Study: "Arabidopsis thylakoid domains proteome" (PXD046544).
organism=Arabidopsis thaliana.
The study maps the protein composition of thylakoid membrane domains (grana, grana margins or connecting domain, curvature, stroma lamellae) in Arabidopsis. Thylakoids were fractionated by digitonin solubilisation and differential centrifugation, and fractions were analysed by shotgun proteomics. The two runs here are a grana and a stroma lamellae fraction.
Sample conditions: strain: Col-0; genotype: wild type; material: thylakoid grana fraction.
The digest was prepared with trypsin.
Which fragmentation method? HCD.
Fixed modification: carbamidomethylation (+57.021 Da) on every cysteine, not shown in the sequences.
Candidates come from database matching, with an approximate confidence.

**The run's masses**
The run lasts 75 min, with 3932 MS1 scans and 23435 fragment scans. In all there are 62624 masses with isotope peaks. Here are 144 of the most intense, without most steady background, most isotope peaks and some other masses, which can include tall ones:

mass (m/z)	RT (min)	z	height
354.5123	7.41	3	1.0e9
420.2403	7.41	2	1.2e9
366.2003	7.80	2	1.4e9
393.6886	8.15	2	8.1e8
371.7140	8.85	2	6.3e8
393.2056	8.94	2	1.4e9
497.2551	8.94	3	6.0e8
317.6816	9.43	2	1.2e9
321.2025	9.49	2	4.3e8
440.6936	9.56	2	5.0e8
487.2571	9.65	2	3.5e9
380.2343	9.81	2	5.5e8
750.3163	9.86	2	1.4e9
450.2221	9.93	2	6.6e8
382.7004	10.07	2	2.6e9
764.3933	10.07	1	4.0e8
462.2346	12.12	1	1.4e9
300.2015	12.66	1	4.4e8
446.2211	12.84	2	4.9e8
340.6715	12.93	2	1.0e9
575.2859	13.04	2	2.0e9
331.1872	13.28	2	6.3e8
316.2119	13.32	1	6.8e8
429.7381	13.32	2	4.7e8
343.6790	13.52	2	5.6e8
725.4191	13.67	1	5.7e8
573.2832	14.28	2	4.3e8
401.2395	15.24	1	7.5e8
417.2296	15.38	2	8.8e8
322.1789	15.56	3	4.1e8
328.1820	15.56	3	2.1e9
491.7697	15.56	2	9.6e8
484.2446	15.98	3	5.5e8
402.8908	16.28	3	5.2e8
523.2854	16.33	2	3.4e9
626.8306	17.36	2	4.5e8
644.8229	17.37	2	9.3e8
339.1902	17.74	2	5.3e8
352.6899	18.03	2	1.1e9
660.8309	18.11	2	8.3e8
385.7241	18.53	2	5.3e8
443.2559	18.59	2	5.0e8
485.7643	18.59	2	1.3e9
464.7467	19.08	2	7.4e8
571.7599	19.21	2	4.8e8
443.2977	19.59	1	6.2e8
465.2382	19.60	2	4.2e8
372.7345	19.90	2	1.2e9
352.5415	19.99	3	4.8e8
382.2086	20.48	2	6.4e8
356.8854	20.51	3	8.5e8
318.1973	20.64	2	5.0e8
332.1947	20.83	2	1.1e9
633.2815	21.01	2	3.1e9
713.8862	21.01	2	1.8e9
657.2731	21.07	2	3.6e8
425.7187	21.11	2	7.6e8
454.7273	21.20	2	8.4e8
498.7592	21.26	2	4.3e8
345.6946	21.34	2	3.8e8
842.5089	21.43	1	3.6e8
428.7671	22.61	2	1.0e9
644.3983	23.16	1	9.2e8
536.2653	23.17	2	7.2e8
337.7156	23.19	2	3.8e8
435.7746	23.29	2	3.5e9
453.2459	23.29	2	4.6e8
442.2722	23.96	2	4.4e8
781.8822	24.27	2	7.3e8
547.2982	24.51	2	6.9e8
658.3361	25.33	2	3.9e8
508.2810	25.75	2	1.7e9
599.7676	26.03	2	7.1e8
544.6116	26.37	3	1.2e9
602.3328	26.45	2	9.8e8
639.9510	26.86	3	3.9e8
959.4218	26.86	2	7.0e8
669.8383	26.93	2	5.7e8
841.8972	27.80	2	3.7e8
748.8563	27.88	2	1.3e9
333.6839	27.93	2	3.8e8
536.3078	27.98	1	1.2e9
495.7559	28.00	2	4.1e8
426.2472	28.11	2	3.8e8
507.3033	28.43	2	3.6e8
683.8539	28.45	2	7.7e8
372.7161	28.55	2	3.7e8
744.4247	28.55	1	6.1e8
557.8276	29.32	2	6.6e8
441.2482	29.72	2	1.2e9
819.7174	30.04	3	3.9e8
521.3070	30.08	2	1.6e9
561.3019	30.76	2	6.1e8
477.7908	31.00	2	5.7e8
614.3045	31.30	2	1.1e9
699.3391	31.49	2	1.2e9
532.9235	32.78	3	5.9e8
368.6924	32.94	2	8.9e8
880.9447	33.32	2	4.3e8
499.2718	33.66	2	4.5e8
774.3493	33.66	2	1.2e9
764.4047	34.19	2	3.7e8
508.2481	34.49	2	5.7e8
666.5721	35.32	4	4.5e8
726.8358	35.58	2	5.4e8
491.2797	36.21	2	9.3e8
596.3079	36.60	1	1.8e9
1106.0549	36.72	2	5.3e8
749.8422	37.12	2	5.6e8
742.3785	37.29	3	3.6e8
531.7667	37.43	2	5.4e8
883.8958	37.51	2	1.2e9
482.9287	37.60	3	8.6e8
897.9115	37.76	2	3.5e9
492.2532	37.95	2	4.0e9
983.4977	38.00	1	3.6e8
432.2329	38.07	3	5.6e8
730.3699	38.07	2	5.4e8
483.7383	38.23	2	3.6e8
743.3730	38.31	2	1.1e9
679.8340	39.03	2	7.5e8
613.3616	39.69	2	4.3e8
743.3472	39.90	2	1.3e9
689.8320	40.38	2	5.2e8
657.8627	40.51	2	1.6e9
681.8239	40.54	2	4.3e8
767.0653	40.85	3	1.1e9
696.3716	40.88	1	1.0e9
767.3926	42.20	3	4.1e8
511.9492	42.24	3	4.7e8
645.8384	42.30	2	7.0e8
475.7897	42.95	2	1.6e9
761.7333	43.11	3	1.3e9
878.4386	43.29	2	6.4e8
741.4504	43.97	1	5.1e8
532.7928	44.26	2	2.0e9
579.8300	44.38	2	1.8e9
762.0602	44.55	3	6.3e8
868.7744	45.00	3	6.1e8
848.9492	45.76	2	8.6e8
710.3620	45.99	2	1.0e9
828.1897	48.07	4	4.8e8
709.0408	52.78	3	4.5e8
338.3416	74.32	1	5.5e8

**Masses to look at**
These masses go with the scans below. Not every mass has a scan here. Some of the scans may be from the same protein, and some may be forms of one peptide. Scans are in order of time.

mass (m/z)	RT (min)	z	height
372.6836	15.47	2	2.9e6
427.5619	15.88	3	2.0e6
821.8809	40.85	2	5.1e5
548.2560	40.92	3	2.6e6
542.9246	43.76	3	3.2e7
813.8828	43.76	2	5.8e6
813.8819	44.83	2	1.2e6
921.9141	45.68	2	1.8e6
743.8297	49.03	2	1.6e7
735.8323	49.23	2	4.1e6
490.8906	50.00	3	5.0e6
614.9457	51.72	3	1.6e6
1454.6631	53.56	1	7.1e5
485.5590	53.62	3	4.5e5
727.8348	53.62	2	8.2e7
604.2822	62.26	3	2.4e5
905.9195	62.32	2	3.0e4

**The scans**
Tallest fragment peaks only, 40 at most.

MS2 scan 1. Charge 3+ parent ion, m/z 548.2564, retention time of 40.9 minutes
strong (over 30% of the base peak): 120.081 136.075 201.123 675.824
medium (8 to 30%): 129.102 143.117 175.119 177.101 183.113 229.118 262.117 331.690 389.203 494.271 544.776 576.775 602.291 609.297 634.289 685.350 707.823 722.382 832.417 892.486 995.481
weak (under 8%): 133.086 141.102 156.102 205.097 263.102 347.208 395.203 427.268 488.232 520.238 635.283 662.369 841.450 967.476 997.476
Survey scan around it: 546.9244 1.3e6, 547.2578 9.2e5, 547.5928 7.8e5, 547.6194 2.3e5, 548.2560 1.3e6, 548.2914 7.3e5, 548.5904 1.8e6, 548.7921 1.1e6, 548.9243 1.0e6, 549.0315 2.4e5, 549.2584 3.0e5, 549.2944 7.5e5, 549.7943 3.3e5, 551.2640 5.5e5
Fragment matches: 120.081 [imm. F], 175.119 [y1], 201.123 [a2], 229.118 [b2], 263.102 [FD internal], 331.690 [y4++], 389.203 [y5++], 488.232 [y7-CH4SO++], 520.238 [y7++], 544.776 [y8-CH4SO++], 576.775 [y8++], 602.291 [y9-CH4SO++], 634.289 [y9++], 662.369 [y4], 675.824 [y10-CH4SO++], 707.823 [y10++]
Candidate peptides: {"DLFDIM(ox)DDW(diox)LRR": "strong, 85%"}
Source protein: Photosystem II D2 protein (psbD, P56761)

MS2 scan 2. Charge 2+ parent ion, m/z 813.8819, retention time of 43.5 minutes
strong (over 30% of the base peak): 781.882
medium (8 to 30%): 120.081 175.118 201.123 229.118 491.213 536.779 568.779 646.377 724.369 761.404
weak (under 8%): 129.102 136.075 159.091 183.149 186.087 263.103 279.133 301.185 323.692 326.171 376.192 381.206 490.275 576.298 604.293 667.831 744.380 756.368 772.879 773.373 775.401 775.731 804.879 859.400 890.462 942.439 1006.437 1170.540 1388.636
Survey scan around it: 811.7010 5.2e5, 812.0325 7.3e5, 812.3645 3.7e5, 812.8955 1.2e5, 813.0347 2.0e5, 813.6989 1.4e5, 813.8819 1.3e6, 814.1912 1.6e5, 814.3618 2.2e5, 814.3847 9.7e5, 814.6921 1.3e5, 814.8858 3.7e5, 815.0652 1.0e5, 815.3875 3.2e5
Against scan 1, this peptide measures about 16.00 Da lighter. The peaks in common include that scan's b2 and y1. Moved by the same mass, divided by the ion's charge: scan 1's y4 to 646.377, y8++ to 568.779.
Fragment matches: 120.081 [imm. F], 159.091 [imm. W], 175.118 [y1], 201.123 [a2], 229.118 [b2], 491.213 [b4], 536.779 [y8-CH4SO++], 568.779 [y8++], 576.298 [a5], 604.293 [b5], 646.377 [y4], 724.369 [y11-CH4SO++], 744.380 [y5-NH3], 756.368 [y11++], 761.404 [y5], 781.882 [prec-CH4SO++], 804.879 [prec-H2O++], 859.400 [y6-NH3], 1006.437 [y7-NH3]
Candidate peptides: {"DLFDIM(ox)DDW(ox)LRR": "moderate, 70%"}
Source protein: Photosystem II D2 protein (psbD, P56761), if the peptide is right

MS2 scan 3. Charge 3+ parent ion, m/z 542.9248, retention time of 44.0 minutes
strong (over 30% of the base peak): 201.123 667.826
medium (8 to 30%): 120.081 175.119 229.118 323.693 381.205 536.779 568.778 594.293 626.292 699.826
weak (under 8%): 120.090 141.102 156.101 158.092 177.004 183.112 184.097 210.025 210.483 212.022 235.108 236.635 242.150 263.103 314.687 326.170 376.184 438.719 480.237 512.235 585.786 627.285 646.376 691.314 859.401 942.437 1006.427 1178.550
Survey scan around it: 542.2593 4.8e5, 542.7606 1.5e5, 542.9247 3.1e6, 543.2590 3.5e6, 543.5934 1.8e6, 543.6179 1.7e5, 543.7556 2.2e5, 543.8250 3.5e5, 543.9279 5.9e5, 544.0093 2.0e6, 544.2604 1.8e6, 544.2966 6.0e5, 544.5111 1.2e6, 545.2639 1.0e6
Relative to scan 1, this peptide measures about 15.99 Da lighter. The peaks in common include scan 1's b2 and y1. Shifted by that mass, divided by the ion's charge: that scan's y4 to 646.376, y4++ to 323.693, y5++ to 381.205, y7++ to 512.235, y8++ to 568.778.
Fragment matches: 120.081 [imm. F], 158.092 [y1-NH3], 175.119 [y1], 201.123 [a2], 229.118 [b2], 235.108 [FD-CO internal], 263.103 [FD internal], 323.693 [y4++], 376.184 [b3], 381.205 [y5++], 438.719 [y6++], 480.237 [y7-CH4SO++], 512.235 [y7++], 536.779 [y8-CH4SO++], 568.778 [y8++], 594.293 [y9-CH4SO++], 626.292 [y9++], 646.376 [y4], 667.826 [y10-CH4SO++], 691.314 [y10-NH3++], 699.826 [y10++], 859.401 [y6-NH3]
Candidate peptides: {"DLFDIM(ox)DDW(ox)LRR": "moderate, 70%"}
Source protein: Photosystem II D2 protein (psbD, P56761), if the peptide is right

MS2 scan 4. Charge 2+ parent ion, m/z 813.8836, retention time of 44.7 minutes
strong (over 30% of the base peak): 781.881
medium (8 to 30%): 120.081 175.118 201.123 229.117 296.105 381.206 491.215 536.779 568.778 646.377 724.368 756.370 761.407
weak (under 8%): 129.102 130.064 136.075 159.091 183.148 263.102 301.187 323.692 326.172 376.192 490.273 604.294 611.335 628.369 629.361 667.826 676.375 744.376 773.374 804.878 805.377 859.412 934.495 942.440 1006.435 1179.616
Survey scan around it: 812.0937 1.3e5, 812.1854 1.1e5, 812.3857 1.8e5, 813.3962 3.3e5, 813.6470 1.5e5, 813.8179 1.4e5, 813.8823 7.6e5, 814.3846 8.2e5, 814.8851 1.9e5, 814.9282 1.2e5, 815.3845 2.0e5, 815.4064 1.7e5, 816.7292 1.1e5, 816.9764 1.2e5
Against scan 1, the neutral mass is about 15.99 Da lighter. The peaks in common include scan 1's b2 and y1. Shifted by that mass, divided by the ion's charge: scan 1's y4 to 646.377, y8++ to 568.778.
Fragment matches: 120.081 [imm. F], 159.091 [imm. W], 175.118 [y1], 201.123 [a2], 229.117 [b2], 263.102 [FD internal], 376.192 [b3], 491.215 [b4], 536.779 [y8-CH4SO++], 568.778 [y8++], 604.294 [b5], 628.369 [y4-H2O], 629.361 [y4-NH3], 646.377 [y4], 724.368 [y11-CH4SO++], 744.376 [y5-NH3], 756.370 [y11++], 761.407 [y5], 781.881 [prec-CH4SO++], 804.878 [prec-H2O++], 805.377 [prec-NH3++], 859.412 [y6-NH3], 1006.435 [y7-NH3]
Candidate peptides: {"DLFDIM(ox)DDW(ox)LRR": "moderate, 70%"}
Source protein: Photosystem II D2 protein (psbD, P56761), if the peptide is right

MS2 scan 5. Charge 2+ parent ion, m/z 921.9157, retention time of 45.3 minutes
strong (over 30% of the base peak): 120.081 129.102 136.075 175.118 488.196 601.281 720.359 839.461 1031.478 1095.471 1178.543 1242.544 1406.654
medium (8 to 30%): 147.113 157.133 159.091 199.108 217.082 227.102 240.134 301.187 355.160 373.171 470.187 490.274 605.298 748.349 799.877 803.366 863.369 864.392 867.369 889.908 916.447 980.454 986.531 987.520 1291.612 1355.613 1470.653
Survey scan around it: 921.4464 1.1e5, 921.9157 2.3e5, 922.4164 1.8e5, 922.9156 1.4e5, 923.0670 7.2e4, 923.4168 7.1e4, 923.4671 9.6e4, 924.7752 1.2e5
Fragment matches: 120.081 [imm. F], 159.091 [imm. W], 175.118 [y1], 217.082 [a2], 355.160 [b3-H2O], 373.171 [b3], 470.187 [b4-H2O], 488.196 [b4], 490.274 [y3], 601.281 [b5], 605.298 [y4], 748.349 [b6], 799.877 [y12++], 803.366 [y6-CH4SO], 863.369 [b7], 864.392 [y13++], 867.369 [y6], 889.908 [prec-CH4SO++], 916.447 [y7-CH4SO], 980.454 [y7], 1031.478 [y8-CH4SO], 1095.471 [y8], 1178.543 [y9-CH4SO], 1242.544 [y9], 1355.613 [y10], 1406.654 [y11-CH4SO], 1470.653 [y11]
Candidate peptides: {"DEKDLFDIM(ox)DDW(ox)LR": "moderate, 75%"}
Source protein: Photosystem II D2 protein (psbD, P56761), if the peptide is right

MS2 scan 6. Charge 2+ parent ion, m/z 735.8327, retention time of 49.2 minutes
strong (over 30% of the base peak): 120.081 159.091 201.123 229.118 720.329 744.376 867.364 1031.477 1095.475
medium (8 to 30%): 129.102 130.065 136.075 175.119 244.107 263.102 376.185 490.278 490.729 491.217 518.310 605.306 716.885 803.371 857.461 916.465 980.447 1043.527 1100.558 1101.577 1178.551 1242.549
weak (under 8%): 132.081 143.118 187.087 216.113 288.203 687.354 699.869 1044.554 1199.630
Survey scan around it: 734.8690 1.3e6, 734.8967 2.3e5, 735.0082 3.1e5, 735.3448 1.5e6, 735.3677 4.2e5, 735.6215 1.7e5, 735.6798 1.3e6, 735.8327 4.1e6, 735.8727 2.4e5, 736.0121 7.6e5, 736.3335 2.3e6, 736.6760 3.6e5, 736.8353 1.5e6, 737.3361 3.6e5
Relative to scan 1, the neutral mass is about 172.10 Da lighter. Recurring here: scan 1's b2 and y1. Shifted by that mass, divided by the ion's charge: scan 1's y4 to 490.278 (y3 here), y8++ to 490.729 (y7++ here).
Fragment matches: 120.081 [imm. F], 159.091 [imm. W], 175.119 [y1], 201.123 [a2], 229.118 [b2], 263.102 [FD internal], 288.203 [y2], 376.185 [b3], 490.278 [y3], 490.729 [y7++], 491.217 [b4], 605.306 [y4], 720.329 [y5], 803.371 [y6-CH4SO], 867.364 [y6], 980.447 [y7], 1031.477 [y8-CH4SO], 1095.475 [y8], 1178.551 [y9-CH4SO], 1242.549 [y9]
Candidate peptides: {"DLFDIM(ox)DDW(ox)LR": "strong, 90%"}
Source protein: Photosystem II D2 protein (psbD, P56761)

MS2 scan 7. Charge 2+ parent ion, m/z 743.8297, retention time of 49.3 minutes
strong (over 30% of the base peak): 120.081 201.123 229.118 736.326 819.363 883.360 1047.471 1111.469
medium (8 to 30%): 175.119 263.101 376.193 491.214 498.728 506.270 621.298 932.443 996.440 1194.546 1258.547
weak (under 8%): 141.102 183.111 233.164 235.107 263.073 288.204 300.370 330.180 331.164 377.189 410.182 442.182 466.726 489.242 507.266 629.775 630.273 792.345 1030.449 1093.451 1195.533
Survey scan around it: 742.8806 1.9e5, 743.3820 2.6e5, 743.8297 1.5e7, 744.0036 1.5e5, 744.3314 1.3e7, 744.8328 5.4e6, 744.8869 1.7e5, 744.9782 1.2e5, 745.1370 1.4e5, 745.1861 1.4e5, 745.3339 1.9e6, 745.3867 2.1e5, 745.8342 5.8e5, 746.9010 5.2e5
Against scan 6, this peptide measures about 15.99 Da heavier. Shared peaks include that scan's b2, b4, y1 and y2. Shifted by that mass: that scan's y3 to 506.270, y4 to 621.298, y5 to 736.326, y6 to 883.360, y7 to 996.440.
Fragment matches: 120.081 [imm. F], 175.119 [y1], 201.123 [a2], 229.118 [b2], 235.107 [FD-CO internal], 263.101 [FD internal], 288.204 [y2], 410.182 [y6-CH4SO++], 442.182 [y6++], 466.726 [y7-CH4SO++], 489.242 [y3-NH3], 491.214 [b4], 498.728 [y7++], 506.270 [y3], 621.298 [y4], 629.775 [y9++], 630.273 [y9++ M+1], 736.326 [y5], 819.363 [y6-CH4SO], 883.360 [y6], 932.443 [y7-CH4SO], 996.440 [y7], 1047.471 [y8-CH4SO], 1093.451 [y8-H2O], 1111.469 [y8], 1194.546 [y9-CH4SO], 1258.547 [y9]
Candidate peptides: {"DLFDIM(ox)DDW(diox)LR": "strong, 90%"}
Source protein: Photosystem II D2 protein (psbD, P56761)

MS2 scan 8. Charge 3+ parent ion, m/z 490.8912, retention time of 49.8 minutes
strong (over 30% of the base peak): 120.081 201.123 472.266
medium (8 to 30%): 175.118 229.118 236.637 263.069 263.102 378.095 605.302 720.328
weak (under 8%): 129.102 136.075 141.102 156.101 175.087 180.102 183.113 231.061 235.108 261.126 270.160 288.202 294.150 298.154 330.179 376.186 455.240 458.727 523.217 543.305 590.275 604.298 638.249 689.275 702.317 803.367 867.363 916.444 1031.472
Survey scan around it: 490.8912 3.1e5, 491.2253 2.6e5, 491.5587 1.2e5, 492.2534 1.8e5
Same neutral mass as scan 6, at another charge. The peaks in common include that scan's b2, b3, y1, y2, y4, y5 and y6.
Fragment matches: 120.081 [imm. F], 175.118 [y1], 201.123 [a2], 229.118 [b2], 231.061 [DD internal], 235.108 [FD-CO internal], 261.126 [IM(ox) internal], 263.069 [M(ox)D internal], 263.102 [FD internal], 288.202 [y2], 294.150 [y4-H2O++], 376.186 [b3], 378.095 [M(ox)DD internal], 472.266 [y3-H2O], 523.217 [FDIM(ox) internal], 604.298 [b5], 605.302 [y4], 702.317 [y5-H2O], 720.328 [y5], 803.367 [y6-CH4SO], 867.363 [y6], 916.444 [y7-CH4SO], 1031.472 [y8-CH4SO]
Candidate peptides: {"DLFDIM(ox)DDW(ox)LR": "moderate, 75%"}
Source protein: Photosystem II D2 protein (psbD, P56761), if the peptide is right

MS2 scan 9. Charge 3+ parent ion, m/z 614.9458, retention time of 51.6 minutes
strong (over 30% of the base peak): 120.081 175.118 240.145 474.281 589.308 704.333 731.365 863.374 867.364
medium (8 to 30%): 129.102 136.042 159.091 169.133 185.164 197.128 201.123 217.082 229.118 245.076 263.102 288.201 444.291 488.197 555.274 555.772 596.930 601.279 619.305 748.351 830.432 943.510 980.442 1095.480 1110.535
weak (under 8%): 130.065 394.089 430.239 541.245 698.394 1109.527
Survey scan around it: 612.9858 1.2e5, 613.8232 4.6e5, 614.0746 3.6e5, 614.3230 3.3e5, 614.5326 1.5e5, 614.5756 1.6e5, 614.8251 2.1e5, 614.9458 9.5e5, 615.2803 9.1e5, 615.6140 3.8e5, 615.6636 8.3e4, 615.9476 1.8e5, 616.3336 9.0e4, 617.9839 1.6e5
Relative to scan 6, the neutral mass is about 372.16 Da heavier. The peaks in common include scan 6's y1, y2, y6, y7 and y8. Moved by the same mass: scan 6's b2 to 601.279 (b5 here), b3 to 748.351 (b6 here), b4 to 863.374 (b7 here).
Fragment matches: 120.081 [imm. F], 159.091 [imm. W], 175.118 [y1], 201.123 [DL-CO internal], 217.082 [a2], 229.118 [DL internal], 245.076 [b2], 263.102 [FD internal], 288.201 [y2], 394.089 [M(diox)DD internal], 474.281 [y3], 488.197 [b4], 589.308 [y4], 601.279 [b5], 704.333 [y5], 748.351 [b6], 863.374 [b7], 867.364 [y6], 980.442 [y7], 1095.480 [y8]
Candidate peptides: {"DEKDLFDIM(diox)DDWLR": "strong, 90%"}
Source protein: Photosystem II D2 protein (psbD, P56761)

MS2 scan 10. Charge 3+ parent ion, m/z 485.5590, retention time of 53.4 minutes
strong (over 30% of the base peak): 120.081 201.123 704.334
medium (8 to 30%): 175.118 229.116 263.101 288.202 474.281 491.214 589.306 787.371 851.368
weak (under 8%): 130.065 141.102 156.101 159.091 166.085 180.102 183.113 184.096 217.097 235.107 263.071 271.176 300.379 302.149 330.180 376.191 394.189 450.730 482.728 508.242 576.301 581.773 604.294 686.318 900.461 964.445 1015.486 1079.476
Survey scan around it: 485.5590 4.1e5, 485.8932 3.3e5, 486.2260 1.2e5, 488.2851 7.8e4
Compared with scan 6, the neutral mass is about 16.00 Da lighter. The peaks in common include scan 6's b2, b3, b4, y1 and y2. Moved by the same mass: that scan's y3 to 474.281, y4 to 589.306, y5 to 704.334, y6 to 851.368, y7 to 964.445.
Fragment matches: 120.081 [imm. F], 159.091 [imm. W], 175.118 [y1], 201.123 [a2], 229.116 [b2], 235.107 [FD-CO internal], 263.071 [M(ox)D internal], 263.101 [FD internal], 271.176 [y2-NH3], 288.202 [y2], 376.191 [b3], 450.730 [y7-CH4SO++], 474.281 [y3], 482.728 [y7++], 491.214 [b4], 576.301 [a5], 589.306 [y4], 604.294 [b5], 686.318 [y5-H2O], 704.334 [y5], 787.371 [y6-CH4SO], 851.368 [y6], 964.445 [y7], 1015.486 [y8-CH4SO], 1079.476 [y8]
Candidate peptides: {"DLFDIM(ox)DDWLR": "very strong, 99%"}
Source protein: Photosystem II D2 protein (psbD, P56761)

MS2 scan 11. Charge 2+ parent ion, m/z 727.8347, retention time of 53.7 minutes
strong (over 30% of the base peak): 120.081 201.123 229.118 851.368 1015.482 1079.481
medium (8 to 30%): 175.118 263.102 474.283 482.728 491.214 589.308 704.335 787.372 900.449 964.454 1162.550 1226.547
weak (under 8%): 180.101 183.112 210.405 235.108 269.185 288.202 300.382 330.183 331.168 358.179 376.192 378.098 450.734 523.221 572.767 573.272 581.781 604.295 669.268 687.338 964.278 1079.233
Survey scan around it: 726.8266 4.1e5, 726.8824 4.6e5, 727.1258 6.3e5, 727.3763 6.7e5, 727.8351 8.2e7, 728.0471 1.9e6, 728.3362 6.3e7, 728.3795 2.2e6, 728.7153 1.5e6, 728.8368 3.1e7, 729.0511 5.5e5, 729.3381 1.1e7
The same neutral mass as scan 10, in a different charge state and at about the same time. Recurring here: scan 10's y2, y3, y4, y5, y6, y7, y7++ and y8.
Fragment matches: 120.081 [imm. F], 175.118 [y1], 201.123 [a2], 229.118 [b2], 235.108 [FD-CO internal], 263.102 [FD internal], 288.202 [y2], 358.179 [b3-H2O], 378.098 [M(ox)DD internal], 450.734 [y7-CH4SO++], 474.283 [y3], 482.728 [y7++], 491.214 [b4], 523.221 [FDIM(ox) internal], 589.308 [y4], 604.295 [b5], 687.338 [b6-CH4SO], 704.335 [y5], 787.372 [y6-CH4SO], 851.368 [y6], 964.454 [y7], 1015.482 [y8-CH4SO], 1079.481 [y8], 1162.550 [y9-CH4SO], 1226.547 [y9]
Candidate peptides: {"DLFDIM(ox)DDWLR": "very strong, 99%"}
Source protein: Photosystem II D2 protein (psbD, P56761)

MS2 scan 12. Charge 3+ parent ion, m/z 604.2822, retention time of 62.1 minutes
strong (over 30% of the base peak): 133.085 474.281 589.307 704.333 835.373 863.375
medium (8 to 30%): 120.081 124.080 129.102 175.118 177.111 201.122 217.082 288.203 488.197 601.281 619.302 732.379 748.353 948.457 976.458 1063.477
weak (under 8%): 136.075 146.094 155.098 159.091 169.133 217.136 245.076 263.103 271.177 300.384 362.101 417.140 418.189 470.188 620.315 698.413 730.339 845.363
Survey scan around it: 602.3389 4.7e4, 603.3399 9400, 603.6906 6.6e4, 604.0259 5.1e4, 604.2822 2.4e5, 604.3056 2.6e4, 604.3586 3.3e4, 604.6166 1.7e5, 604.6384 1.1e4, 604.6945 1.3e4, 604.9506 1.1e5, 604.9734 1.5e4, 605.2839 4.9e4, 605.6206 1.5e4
Compared with scan 9, this peptide measures about 31.99 Da lighter. Shared peaks include that scan's b5, b6, b7, y1, y2, y3, y4 and y5. Shifted by that mass: scan 9's y6 to 835.373, y7 to 948.457, y8 to 1063.477.
Fragment matches: 120.081 [imm. F], 159.091 [imm. W], 175.118 [y1], 217.082 [a2], 245.076 [b2], 263.103 [FD internal], 271.177 [y2-NH3], 288.203 [y2], 362.101 [MDD internal], 417.140 [DDW internal], 418.189 [y6++], 470.188 [b4-H2O], 474.281 [y3], 488.197 [b4], 589.307 [y4], 601.281 [b5], 704.333 [y5], 730.339 [b6-H2O], 748.353 [b6], 835.373 [y6], 845.363 [b7-H2O], 863.375 [b7], 948.457 [y7], 976.458 [b8], 1063.477 [y8]
Candidate peptides: {"DEKDLFDIMDDWLR": "very strong, 99%"}
Source protein: Photosystem II D2 protein (psbD, P56761)

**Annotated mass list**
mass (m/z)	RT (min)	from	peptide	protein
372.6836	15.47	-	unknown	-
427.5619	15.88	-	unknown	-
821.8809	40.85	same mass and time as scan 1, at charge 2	DLFDIM(ox)DDW(diox)LRR	psbD
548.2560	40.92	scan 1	DLFDIM(ox)DDW(diox)LRR	psbD
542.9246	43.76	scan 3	DLFDIM(ox)DDW(ox)LRR (uncertain)	psbD, if the peptide is right
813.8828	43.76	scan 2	DLFDIM(ox)DDW(ox)LRR (uncertain)	psbD, if the peptide is right
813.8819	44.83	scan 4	DLFDIM(ox)DDW(ox)LRR (uncertain)	psbD, if the peptide is right
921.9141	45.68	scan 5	DEKDLFDIM(ox)DDW(ox)LR (uncertain)	psbD, if the peptide is right
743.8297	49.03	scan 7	DLFDIM(ox)DDW(diox)LR	psbD
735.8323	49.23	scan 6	DLFDIM(ox)DDW(ox)LR	psbD
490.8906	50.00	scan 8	DLFDIM(ox)DDW(ox)LR (uncertain)	psbD, if the peptide is right
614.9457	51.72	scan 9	DEKDLFDIM(diox)DDWLR	psbD
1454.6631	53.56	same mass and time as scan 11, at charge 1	DLFDIM(ox)DDWLR	psbD
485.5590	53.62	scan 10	DLFDIM(ox)DDWLR	psbD
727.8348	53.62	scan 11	DLFDIM(ox)DDWLR	psbD
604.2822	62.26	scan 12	DEKDLFDIMDDWLR	psbD
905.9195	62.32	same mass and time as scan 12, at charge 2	DEKDLFDIMDDWLR	psbD

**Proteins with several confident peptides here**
- Scans 1, 6, 7, 9, 10, 11 and 12: 3 peptides of Photosystem II D2 protein (psbD, P56761). These scans cover residues 11-25 of its 353 residues. Scans 2, 3, 4, 5 and 8 may belong here too.